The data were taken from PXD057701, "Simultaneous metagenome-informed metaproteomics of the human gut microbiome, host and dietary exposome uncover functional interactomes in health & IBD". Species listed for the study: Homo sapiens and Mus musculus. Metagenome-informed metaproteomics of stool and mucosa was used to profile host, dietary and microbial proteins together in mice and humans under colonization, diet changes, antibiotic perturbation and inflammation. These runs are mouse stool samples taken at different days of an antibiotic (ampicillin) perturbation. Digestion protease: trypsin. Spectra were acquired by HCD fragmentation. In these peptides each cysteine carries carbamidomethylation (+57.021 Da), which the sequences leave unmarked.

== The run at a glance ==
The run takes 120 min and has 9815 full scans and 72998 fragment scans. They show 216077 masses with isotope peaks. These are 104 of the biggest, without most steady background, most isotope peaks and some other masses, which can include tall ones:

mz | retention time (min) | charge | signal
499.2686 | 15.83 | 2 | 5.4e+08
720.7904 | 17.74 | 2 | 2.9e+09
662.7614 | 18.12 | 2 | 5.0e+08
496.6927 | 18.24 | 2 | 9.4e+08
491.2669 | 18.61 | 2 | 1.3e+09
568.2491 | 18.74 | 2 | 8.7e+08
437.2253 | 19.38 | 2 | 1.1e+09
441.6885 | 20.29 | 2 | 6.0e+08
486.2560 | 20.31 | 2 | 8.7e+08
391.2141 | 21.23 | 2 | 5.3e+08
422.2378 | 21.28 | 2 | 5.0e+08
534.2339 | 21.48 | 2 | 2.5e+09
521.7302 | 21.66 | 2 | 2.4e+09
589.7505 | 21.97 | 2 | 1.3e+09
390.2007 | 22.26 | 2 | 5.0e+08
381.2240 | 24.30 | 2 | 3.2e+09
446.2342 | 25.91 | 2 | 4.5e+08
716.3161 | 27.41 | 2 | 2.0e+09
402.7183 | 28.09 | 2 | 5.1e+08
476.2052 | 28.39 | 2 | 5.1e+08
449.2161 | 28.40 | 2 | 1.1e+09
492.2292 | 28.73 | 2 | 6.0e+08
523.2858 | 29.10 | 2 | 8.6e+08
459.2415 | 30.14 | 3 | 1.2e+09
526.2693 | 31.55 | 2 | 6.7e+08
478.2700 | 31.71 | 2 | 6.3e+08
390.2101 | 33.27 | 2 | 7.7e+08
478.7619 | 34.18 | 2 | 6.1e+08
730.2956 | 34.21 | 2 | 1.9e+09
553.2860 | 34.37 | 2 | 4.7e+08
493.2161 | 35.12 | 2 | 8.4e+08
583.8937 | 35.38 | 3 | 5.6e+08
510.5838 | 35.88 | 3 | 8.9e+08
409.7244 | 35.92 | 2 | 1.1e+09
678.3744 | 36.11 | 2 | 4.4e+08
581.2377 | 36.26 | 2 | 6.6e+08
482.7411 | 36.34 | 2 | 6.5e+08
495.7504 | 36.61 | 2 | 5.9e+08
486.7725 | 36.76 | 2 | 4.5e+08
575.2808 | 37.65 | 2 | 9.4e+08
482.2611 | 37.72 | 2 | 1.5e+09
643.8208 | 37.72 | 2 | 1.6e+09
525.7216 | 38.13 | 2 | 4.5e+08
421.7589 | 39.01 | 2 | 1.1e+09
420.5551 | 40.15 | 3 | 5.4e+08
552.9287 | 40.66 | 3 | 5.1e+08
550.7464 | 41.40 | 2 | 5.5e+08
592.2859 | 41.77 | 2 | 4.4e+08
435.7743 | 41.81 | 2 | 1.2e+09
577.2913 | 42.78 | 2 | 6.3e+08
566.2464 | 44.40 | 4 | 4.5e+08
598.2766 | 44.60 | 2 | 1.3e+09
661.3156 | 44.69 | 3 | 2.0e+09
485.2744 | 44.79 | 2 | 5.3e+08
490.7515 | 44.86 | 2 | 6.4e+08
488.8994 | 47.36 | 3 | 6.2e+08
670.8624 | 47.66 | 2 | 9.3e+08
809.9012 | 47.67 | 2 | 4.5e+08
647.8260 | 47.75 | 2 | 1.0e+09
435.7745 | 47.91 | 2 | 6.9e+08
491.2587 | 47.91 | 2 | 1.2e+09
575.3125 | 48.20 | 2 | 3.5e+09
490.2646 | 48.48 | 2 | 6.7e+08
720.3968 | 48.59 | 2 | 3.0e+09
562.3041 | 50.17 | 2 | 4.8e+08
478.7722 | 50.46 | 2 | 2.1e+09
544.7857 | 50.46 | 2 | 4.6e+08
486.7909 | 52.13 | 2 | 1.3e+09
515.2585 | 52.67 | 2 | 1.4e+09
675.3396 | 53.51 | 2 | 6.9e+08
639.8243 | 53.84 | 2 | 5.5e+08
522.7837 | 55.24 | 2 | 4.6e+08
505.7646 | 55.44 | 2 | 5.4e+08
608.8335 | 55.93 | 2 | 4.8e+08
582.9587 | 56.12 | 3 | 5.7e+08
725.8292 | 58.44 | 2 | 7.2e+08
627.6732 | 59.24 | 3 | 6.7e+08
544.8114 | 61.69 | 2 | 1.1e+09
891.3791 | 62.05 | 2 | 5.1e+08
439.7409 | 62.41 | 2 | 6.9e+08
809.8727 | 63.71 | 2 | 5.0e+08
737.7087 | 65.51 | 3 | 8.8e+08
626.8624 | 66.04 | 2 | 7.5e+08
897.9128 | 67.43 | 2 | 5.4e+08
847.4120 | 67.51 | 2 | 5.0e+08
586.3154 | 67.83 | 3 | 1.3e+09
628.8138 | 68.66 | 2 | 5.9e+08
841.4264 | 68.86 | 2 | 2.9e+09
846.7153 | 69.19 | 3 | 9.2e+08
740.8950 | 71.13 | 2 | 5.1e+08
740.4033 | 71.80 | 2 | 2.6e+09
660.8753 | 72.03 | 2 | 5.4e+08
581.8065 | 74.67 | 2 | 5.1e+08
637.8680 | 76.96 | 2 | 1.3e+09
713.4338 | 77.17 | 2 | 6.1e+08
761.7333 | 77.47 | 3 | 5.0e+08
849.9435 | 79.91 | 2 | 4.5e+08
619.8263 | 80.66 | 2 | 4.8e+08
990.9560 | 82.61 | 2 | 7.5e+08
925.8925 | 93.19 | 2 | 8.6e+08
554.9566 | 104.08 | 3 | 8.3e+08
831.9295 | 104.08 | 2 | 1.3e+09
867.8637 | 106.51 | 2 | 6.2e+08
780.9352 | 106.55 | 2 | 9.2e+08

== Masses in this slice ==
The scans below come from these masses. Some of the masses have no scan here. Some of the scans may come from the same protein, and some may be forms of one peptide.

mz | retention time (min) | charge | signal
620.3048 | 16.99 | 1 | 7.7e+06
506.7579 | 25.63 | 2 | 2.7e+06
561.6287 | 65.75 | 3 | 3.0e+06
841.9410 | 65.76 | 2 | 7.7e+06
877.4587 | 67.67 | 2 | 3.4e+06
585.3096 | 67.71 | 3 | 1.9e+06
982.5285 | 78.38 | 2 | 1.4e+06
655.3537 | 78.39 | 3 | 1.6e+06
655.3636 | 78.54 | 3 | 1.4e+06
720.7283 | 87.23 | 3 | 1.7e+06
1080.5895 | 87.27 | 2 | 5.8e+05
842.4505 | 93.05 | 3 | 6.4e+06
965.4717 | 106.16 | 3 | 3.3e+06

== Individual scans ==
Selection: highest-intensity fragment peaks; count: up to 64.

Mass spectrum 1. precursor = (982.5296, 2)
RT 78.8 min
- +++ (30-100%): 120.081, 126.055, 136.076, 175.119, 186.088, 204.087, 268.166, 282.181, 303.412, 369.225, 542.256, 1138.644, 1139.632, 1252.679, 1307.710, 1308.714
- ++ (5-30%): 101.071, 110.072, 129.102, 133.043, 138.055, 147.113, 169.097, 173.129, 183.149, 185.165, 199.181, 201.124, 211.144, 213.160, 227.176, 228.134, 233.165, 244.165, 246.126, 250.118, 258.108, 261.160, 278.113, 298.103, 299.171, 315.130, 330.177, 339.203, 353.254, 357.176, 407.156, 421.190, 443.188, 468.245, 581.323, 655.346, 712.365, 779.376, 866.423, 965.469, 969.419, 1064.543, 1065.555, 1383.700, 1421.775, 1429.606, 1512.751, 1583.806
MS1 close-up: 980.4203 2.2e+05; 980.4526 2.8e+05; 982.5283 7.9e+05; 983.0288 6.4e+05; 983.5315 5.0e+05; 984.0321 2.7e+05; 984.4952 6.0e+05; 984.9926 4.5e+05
Candidates:
1. IPAVAEMNPNVNVFVPPR (0.99)
Ion assignments: immonium F 120.08 | y1 175.12 | a2 183.15 | b2 211.14 | PAV internal 268.17 | b3 282.18 | PAVA internal 339.20 | y3 369.23 | PAVAE internal 468.25 | b6 581.32 | b7 712.37 | y10 1138.64 | y11 1252.68 | y12 1383.70 | y13 1512.75 | y14 1583.81

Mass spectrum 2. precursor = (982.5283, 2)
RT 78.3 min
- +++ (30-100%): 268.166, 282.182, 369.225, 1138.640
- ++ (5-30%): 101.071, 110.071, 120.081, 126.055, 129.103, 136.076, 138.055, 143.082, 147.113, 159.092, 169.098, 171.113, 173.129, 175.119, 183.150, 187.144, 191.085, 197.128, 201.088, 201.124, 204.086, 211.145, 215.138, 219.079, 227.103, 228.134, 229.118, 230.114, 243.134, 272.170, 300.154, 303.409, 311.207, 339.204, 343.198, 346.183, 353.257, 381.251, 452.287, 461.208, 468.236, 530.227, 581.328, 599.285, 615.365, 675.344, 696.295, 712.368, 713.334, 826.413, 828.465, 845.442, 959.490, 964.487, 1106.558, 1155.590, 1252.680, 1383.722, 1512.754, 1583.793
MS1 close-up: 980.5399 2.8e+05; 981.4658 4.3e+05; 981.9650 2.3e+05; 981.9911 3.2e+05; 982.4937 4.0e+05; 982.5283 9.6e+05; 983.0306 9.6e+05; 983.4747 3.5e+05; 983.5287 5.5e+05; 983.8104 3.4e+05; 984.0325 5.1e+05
Same precursor as scan 1. Recurring here: that scan's b7, y1, y3, y10, y11, y12, y13 and y14.
Candidates:
1. IPAVAEMNPNVNVFVPPR (0.99)
Ion assignments: immonium F 120.08 | PA internal 169.10 | AV internal 171.11 | y1 175.12 | a2 183.15 | VP internal 197.13 | AE internal 201.09 | b2 211.15 | PAV internal 268.17 | y2 272.17 | b3 282.18 | VAE internal 300.15 | PAVA internal 339.20 | a4 353.26 | y3 369.23 | b4 381.25 | b5 452.29 | b6 581.33 | PAVAEM internal 599.29 | y5 615.37 | b7 712.37 | b8 826.41 | y7 828.47 | y10 1138.64 | y11 1252.68 | y12 1383.72 | y13 1512.75 | y14 1583.79

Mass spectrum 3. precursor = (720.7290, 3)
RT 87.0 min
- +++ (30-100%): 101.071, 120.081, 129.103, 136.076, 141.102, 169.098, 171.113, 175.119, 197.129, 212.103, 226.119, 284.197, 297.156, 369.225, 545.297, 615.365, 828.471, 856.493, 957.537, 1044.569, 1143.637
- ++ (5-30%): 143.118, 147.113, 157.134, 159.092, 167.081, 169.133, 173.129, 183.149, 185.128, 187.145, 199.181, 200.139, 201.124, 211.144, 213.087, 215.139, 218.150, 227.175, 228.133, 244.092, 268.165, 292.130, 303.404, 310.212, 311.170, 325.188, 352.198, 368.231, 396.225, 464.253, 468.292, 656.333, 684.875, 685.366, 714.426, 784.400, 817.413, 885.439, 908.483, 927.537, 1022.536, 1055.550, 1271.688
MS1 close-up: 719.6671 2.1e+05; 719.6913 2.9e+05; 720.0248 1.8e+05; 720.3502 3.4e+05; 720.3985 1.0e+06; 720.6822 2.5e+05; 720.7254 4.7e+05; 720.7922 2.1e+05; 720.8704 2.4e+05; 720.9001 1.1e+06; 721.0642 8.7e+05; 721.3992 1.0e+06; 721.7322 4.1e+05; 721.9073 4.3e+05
Compared with scan 1, this peptide measures about 196.12 Da heavier. The peaks in common include scan 1's y1 and y3. Shifted by that mass: scan 1's b7 to 908.48 (b9 here).
Candidates:
1. VPIPAVAEMNPNVNVFVPPR (0.99)
Ion assignments: immonium F 120.08 | a2 169.13 | y1 175.12 | b2 197.13 | PAV internal 268.17 | b3 310.21 | PNV internal 311.17 | y3-17 352.20 | y3 369.23 | y4 468.29 | y5 615.37 | y6 714.43 | y7 828.47 | b9 908.48 | y8 927.54 | b10 1022.54

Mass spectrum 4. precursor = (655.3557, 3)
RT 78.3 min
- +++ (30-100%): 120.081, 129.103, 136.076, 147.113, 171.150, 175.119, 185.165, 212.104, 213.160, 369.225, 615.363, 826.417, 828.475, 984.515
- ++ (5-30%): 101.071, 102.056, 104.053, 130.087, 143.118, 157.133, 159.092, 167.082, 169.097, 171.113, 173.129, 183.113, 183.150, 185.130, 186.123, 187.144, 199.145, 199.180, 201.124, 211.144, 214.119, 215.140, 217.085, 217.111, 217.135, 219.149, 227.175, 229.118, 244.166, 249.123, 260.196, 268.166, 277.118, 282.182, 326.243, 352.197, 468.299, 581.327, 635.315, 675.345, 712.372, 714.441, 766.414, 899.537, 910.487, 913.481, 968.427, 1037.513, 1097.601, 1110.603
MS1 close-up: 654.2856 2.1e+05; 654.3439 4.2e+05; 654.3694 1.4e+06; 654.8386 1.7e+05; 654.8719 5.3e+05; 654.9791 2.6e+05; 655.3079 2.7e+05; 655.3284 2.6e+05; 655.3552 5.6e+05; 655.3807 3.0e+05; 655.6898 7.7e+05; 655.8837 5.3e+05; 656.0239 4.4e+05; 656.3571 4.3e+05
Same neutral mass as scan 1, in a different charge state. Recurring here: that scan's b2, b3, b6, b7, y1 and y3.
Candidates:
1. IPAVAEMNPNVNVFVPPR (0.99)
Ion assignments: immonium E 102.06 | immonium M 104.05 | immonium F 120.08 | y1 175.12 | a2 183.15 | b2 211.14 | PAV internal 268.17 | b3 282.18 | y3-17 352.20 | y3 369.23 | y4 468.30 | b6 581.33 | y5 615.36 | b7 712.37 | b8 826.42 | y7 828.48 | b10 1037.51

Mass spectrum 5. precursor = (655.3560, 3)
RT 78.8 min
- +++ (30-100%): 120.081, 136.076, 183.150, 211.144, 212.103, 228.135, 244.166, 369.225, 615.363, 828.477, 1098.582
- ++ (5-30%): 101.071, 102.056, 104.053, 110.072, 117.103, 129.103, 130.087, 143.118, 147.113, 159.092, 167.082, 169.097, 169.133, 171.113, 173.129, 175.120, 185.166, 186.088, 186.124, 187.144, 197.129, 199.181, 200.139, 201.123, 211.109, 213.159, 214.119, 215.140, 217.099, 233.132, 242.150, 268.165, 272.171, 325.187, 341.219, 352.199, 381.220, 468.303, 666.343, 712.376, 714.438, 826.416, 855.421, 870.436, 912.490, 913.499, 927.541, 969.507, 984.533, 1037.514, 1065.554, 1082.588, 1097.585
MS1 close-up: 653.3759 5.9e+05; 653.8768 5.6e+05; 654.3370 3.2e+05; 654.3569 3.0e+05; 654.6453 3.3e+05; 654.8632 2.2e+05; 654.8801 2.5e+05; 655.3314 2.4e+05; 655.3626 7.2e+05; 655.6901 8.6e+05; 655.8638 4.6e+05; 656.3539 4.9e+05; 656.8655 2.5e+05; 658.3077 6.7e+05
Same precursor as scan 4. Recurring here: that scan's b2, b7, b8, b10, y1, y3, y5 and y7.
Candidates:
1. IPAVAEMNPNVNVFVPPR (0.99)
Ion assignments: immonium E 102.06 | immonium M 104.05 | immonium F 120.08 | y1 175.12 | a2 183.15 | b2 211.14 | AVA internal 242.15 | PAV internal 268.17 | y2 272.17 | y3-17 352.20 | y3 369.23 | y5 615.36 | b7 712.38 | y6 714.44 | b8 826.42 | y7 828.48 | y8 927.54 | b10 1037.51

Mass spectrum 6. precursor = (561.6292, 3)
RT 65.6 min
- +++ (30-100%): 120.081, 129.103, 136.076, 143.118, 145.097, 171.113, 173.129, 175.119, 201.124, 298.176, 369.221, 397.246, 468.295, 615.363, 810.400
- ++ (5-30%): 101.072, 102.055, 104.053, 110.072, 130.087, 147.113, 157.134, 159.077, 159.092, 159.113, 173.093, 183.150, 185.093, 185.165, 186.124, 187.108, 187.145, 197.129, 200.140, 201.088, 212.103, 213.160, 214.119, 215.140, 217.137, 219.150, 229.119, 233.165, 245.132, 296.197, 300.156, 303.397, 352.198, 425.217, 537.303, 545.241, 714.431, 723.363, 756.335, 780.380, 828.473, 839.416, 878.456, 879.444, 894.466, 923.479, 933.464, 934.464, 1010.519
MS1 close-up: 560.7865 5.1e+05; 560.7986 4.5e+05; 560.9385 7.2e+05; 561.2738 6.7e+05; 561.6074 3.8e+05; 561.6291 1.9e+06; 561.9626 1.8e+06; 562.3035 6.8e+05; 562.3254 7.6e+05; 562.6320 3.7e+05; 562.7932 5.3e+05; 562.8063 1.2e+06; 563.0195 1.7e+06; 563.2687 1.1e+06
Against scan 2, this peptide measures about 281.18 Da lighter. Recurring here: that scan's y1, y3, y5 and y7. Moved by the same mass: that scan's b5 to 171.11 (b2 here), b6 to 300.16 (b3 here), b8 to 545.24 (b5 here).
Candidates:
1. VAEMNPNVNVFVPPR (0.99)
Ion assignments: immonium E 102.06 | immonium M 104.05 | immonium F 120.08 | a2 143.12 | b2 171.11 | y1 175.12 | b3 300.16 | y3-17 352.20 | y3 369.22 | NPNV internal 425.22 | y4 468.30 | b5 545.24 | y5 615.36 | y6 714.43 | b7 756.34 | y7 828.47

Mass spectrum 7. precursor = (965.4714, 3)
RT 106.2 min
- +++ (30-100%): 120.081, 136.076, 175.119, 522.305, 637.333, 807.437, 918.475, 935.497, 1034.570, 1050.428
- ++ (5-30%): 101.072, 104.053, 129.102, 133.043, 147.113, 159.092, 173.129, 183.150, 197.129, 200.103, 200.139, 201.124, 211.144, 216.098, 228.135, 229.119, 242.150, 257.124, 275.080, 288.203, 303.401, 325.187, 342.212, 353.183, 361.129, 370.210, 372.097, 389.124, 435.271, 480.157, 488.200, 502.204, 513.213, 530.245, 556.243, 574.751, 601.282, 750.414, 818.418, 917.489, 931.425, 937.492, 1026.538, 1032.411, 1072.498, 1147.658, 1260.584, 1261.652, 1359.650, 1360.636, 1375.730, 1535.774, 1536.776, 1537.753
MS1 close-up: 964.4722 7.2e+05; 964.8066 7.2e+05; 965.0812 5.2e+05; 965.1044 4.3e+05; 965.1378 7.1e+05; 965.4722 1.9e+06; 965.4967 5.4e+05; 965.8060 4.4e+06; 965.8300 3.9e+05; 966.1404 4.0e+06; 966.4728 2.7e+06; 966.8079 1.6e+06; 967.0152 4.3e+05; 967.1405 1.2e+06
Candidates:
1. QAGICFGDSGGPLVCNNLVQGIDSFIR (0.99)
Ion assignments: a1 101.07 | immonium F 120.08 | immonium C(cam) 133.04 | y1 175.12 | PL-28 internal 183.15 | b2 200.10 | NL-28 internal 200.14 | ID-28 internal 201.12 | PL internal 211.14 | NL internal 228.14 | ID internal 229.12 | AGI internal 242.15 | b3 257.12 | CN internal 275.08 | y2 288.20 | GGPL internal 325.19 | a4 342.21 | b4-17 353.18 | b4 370.21 | CNN internal 389.12 | y3 435.27 | CFGD internal 480.16 | b5-17 513.21 | y4 522.31 | b5 530.25 | y5 637.33 | y6 750.41 | y7 807.44 | y8-18 917.49 | y8-17 918.48 | y8 935.50 | b11-18 1032.41 | y9 1034.57 | b11 1050.43 | y10 1147.66 | b13 1260.58 | b14 1359.65 | y12 1375.73 | y13 1535.77 | y13 M+1 1536.78

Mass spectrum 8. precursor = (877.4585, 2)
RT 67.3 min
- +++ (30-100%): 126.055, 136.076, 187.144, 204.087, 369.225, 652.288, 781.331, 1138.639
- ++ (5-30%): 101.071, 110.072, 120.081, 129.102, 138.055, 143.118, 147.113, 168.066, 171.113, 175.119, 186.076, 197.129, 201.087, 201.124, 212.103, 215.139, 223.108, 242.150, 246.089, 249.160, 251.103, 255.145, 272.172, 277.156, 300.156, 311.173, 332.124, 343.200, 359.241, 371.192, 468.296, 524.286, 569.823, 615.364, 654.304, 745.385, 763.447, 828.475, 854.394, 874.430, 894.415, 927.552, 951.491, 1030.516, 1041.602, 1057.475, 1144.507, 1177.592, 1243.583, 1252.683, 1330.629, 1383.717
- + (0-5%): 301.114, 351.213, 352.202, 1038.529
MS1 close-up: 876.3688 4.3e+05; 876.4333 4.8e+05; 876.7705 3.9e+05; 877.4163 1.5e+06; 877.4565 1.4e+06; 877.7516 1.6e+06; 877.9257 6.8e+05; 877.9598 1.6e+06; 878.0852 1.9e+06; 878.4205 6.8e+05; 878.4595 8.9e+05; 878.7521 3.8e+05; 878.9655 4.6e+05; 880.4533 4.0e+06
Against scan 6, this peptide measures about 71.04 Da heavier. The peaks in common include that scan's y1, y3, y4, y5 and y7. Shifted by that mass: scan 6's b2 to 242.15 (b3 here), b3 to 371.19 (b4 here).
Candidates:
1. AVAEMNPNVNVFVPPR (0.99)
Ion assignments: immonium F 120.08 | a2 143.12 | b2 171.11 | y1 175.12 | VP internal 197.13 | AE internal 201.09 | NP internal 212.10 | b3 242.15 | MN internal 246.09 | y2-17 255.15 | y2 272.17 | VAE internal 300.16 | PNV internal 311.17 | a4 343.20 | y3-18 351.21 | y3-17 352.20 | y3 369.23 | b4 371.19 | y4 468.30 | PNVNV internal 524.29 | y10^2 569.82 | y5 615.36 | y7 828.48 | y10 1138.64 | y11 1252.68 | y12 1383.72

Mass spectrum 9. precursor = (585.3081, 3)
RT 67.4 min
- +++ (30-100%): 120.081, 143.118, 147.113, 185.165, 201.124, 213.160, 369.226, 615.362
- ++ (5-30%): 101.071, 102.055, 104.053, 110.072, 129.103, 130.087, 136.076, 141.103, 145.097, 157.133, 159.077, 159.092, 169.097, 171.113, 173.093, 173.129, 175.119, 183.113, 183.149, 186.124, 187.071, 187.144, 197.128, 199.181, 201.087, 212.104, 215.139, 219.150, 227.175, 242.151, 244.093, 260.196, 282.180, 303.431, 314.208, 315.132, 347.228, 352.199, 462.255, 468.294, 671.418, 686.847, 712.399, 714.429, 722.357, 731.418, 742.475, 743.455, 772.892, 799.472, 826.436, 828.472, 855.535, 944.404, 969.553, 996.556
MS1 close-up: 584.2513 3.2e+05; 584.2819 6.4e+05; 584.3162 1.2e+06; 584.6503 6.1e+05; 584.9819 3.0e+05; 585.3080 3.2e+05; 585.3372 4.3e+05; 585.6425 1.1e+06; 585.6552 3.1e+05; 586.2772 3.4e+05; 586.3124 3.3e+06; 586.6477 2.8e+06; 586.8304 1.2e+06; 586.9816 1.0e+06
Same neutral mass as scan 8, at another charge and at about the same time. Recurring here: that scan's b2, b3, y1, y3, y4, y5 and y7.
Candidates:
1. AVAEMNPNVNVFVPPR (0.99)
Ion assignments: immonium E 102.06 | immonium M 104.05 | immonium F 120.08 | a2 143.12 | b2 171.11 | y1 175.12 | b3 242.15 | y3-17 352.20 | y3 369.23 | y4 468.29 | y5 615.36 | y6 714.43 | y7 828.47

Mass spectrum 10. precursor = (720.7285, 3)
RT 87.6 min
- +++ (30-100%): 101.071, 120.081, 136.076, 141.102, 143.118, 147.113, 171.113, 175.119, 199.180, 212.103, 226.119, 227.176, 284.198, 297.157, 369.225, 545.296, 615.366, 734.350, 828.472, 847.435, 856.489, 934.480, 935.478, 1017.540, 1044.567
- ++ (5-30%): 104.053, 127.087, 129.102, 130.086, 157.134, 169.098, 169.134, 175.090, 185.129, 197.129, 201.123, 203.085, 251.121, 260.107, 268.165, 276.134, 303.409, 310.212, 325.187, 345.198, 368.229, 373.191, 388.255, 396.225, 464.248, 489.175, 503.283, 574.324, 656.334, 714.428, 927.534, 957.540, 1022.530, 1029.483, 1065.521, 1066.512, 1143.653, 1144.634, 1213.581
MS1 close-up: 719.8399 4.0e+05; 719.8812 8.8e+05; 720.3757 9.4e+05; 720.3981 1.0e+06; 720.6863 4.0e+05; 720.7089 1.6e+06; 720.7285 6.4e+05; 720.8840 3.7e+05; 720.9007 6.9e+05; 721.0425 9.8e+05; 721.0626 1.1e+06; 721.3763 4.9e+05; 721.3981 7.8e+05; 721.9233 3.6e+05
Same precursor as scan 3. The peaks in common include scan 3's b3, b10, y1, y3, y5, y6, y7 and y8.
Candidates:
1. VPIPAVAEMNPNVNVFVPPR (0.90)
Ion assignments: immonium M 104.05 | immonium F 120.08 | a2 169.13 | y1 175.12 | b2 197.13 | PAV internal 268.17 | b3 310.21 | y3 369.23 | y5 615.37 | y6 714.43 | y7 828.47 | y8 927.53 | b10 1022.53

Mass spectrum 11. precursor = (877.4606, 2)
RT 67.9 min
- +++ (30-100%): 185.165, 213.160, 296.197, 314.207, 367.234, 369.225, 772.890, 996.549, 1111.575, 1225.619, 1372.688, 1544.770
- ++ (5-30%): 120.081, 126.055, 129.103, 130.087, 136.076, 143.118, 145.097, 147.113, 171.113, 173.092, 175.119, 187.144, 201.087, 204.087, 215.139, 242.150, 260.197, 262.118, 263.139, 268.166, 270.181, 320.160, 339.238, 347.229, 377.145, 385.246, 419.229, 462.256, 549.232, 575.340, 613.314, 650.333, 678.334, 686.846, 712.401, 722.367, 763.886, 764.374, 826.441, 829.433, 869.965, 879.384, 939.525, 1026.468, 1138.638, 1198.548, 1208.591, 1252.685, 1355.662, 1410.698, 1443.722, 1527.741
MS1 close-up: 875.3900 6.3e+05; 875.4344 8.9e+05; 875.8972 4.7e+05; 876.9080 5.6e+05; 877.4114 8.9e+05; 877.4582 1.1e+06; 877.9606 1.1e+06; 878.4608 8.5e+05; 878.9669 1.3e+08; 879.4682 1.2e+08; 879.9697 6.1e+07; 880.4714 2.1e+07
Candidates:
1. AVAEMNPNVNVFVPPR (0.50)
2. anything else (0.50)
Ion assignments: immonium F 120.08 | a2 143.12 | b2 171.11 | y1 175.12 | b3 242.15 | y3 369.23 | y10 1138.64 | y11 1252.69

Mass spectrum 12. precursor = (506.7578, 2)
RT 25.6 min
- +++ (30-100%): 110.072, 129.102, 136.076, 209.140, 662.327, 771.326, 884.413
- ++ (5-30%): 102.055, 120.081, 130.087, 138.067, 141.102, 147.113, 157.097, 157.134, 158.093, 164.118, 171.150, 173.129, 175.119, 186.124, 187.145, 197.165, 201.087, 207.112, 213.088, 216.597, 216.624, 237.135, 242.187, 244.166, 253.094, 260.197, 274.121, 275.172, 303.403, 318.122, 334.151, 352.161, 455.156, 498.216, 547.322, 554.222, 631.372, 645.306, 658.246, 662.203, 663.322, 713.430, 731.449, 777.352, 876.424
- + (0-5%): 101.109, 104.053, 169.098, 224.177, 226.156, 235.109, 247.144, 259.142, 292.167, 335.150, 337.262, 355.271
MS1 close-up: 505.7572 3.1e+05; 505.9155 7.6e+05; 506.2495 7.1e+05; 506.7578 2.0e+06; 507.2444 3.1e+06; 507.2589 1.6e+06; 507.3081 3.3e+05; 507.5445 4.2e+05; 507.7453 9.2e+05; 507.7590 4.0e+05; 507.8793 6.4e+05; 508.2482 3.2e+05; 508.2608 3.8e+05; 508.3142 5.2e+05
Candidates:
1. KLICYCR (0.99)
Ion assignments: a1 101.11 | immonium Y 136.08 | y1-17 158.09 | y1 175.12 | b2-18 224.18 | b2 242.19 | y2-17 318.12 | y2 335.15 | b3-18 337.26 | b3 355.27 | y3 498.22 | y4 658.25 | y5 771.33 | y6 884.41

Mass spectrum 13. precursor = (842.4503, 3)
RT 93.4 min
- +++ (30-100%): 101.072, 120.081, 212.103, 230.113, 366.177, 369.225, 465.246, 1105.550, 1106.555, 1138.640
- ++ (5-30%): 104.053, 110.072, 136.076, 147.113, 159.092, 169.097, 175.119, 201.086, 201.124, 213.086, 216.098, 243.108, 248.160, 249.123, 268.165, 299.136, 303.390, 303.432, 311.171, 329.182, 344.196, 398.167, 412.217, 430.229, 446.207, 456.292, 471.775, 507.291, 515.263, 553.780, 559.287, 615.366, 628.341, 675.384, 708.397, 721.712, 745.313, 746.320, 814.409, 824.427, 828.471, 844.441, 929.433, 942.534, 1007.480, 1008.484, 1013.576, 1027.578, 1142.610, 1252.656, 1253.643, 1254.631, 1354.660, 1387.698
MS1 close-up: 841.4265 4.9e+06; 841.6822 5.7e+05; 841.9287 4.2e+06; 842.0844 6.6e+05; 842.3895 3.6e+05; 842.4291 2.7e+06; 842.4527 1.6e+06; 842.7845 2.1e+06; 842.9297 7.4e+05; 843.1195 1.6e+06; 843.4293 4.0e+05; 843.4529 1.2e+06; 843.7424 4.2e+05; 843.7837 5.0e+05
Relative to scan 3, this peptide measures about 365.16 Da heavier. Shared peaks include scan 3's y1, y3, y5 and y7. Shifted by that mass: that scan's b3 to 675.38 (b6 here), b10 to 1387.70 (b13 here).
Candidates:
1. DLHVPIPAVAEMNPNVNVFVPPR (0.99)
Ion assignments: immonium M 104.05 | immonium H 110.07 | immonium F 120.08 | y1 175.12 | a2 201.12 | PAV internal 268.17 | PNV internal 311.17 | FVP internal 344.20 | b3 366.18 | y3 369.23 | b4 465.25 | b9^2 471.78 | b10^2 507.29 | y5 615.37 | b12-18^2 628.34 | b6 675.38 | y7 828.47 | b9 942.53 | b10 1013.58 | y10 1138.64 | b11 1142.61 | y11 1252.66 | b13 1387.70

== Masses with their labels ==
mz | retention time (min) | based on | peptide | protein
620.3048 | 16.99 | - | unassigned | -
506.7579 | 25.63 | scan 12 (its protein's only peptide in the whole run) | KLICYCR | Defa5 (rests on one peptide)
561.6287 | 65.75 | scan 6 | VAEMNPNVNVFVPPR | Ighm
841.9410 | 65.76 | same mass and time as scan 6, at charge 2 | VAEMNPNVNVFVPPR | Ighm
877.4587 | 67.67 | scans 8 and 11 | AVAEMNPNVNVFVPPR | Ighm
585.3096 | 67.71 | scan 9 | AVAEMNPNVNVFVPPR | Ighm
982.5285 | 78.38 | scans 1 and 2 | IPAVAEMNPNVNVFVPPR | Ighm
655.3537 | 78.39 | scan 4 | IPAVAEMNPNVNVFVPPR | Ighm
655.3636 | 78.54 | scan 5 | IPAVAEMNPNVNVFVPPR | Ighm
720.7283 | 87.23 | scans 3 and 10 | VPIPAVAEMNPNVNVFVPPR | Ighm
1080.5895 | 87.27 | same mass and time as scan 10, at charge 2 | VPIPAVAEMNPNVNVFVPPR | Ighm
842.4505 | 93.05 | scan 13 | DLHVPIPAVAEMNPNVNVFVPPR | Ighm
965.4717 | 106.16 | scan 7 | QAGICFGDSGGPLVCNNLVQGIDSFIR | Elane

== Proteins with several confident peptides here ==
- Scans 1, 2, 3, 4, 5, 6, 8, 9, 10 and 13: 5 peptides of Immunoglobulin heavy constant mu (Ighm, P01872, Mus musculus). These scans cover residues 98-120 of its 454 residues. Scan 11 may belong here too.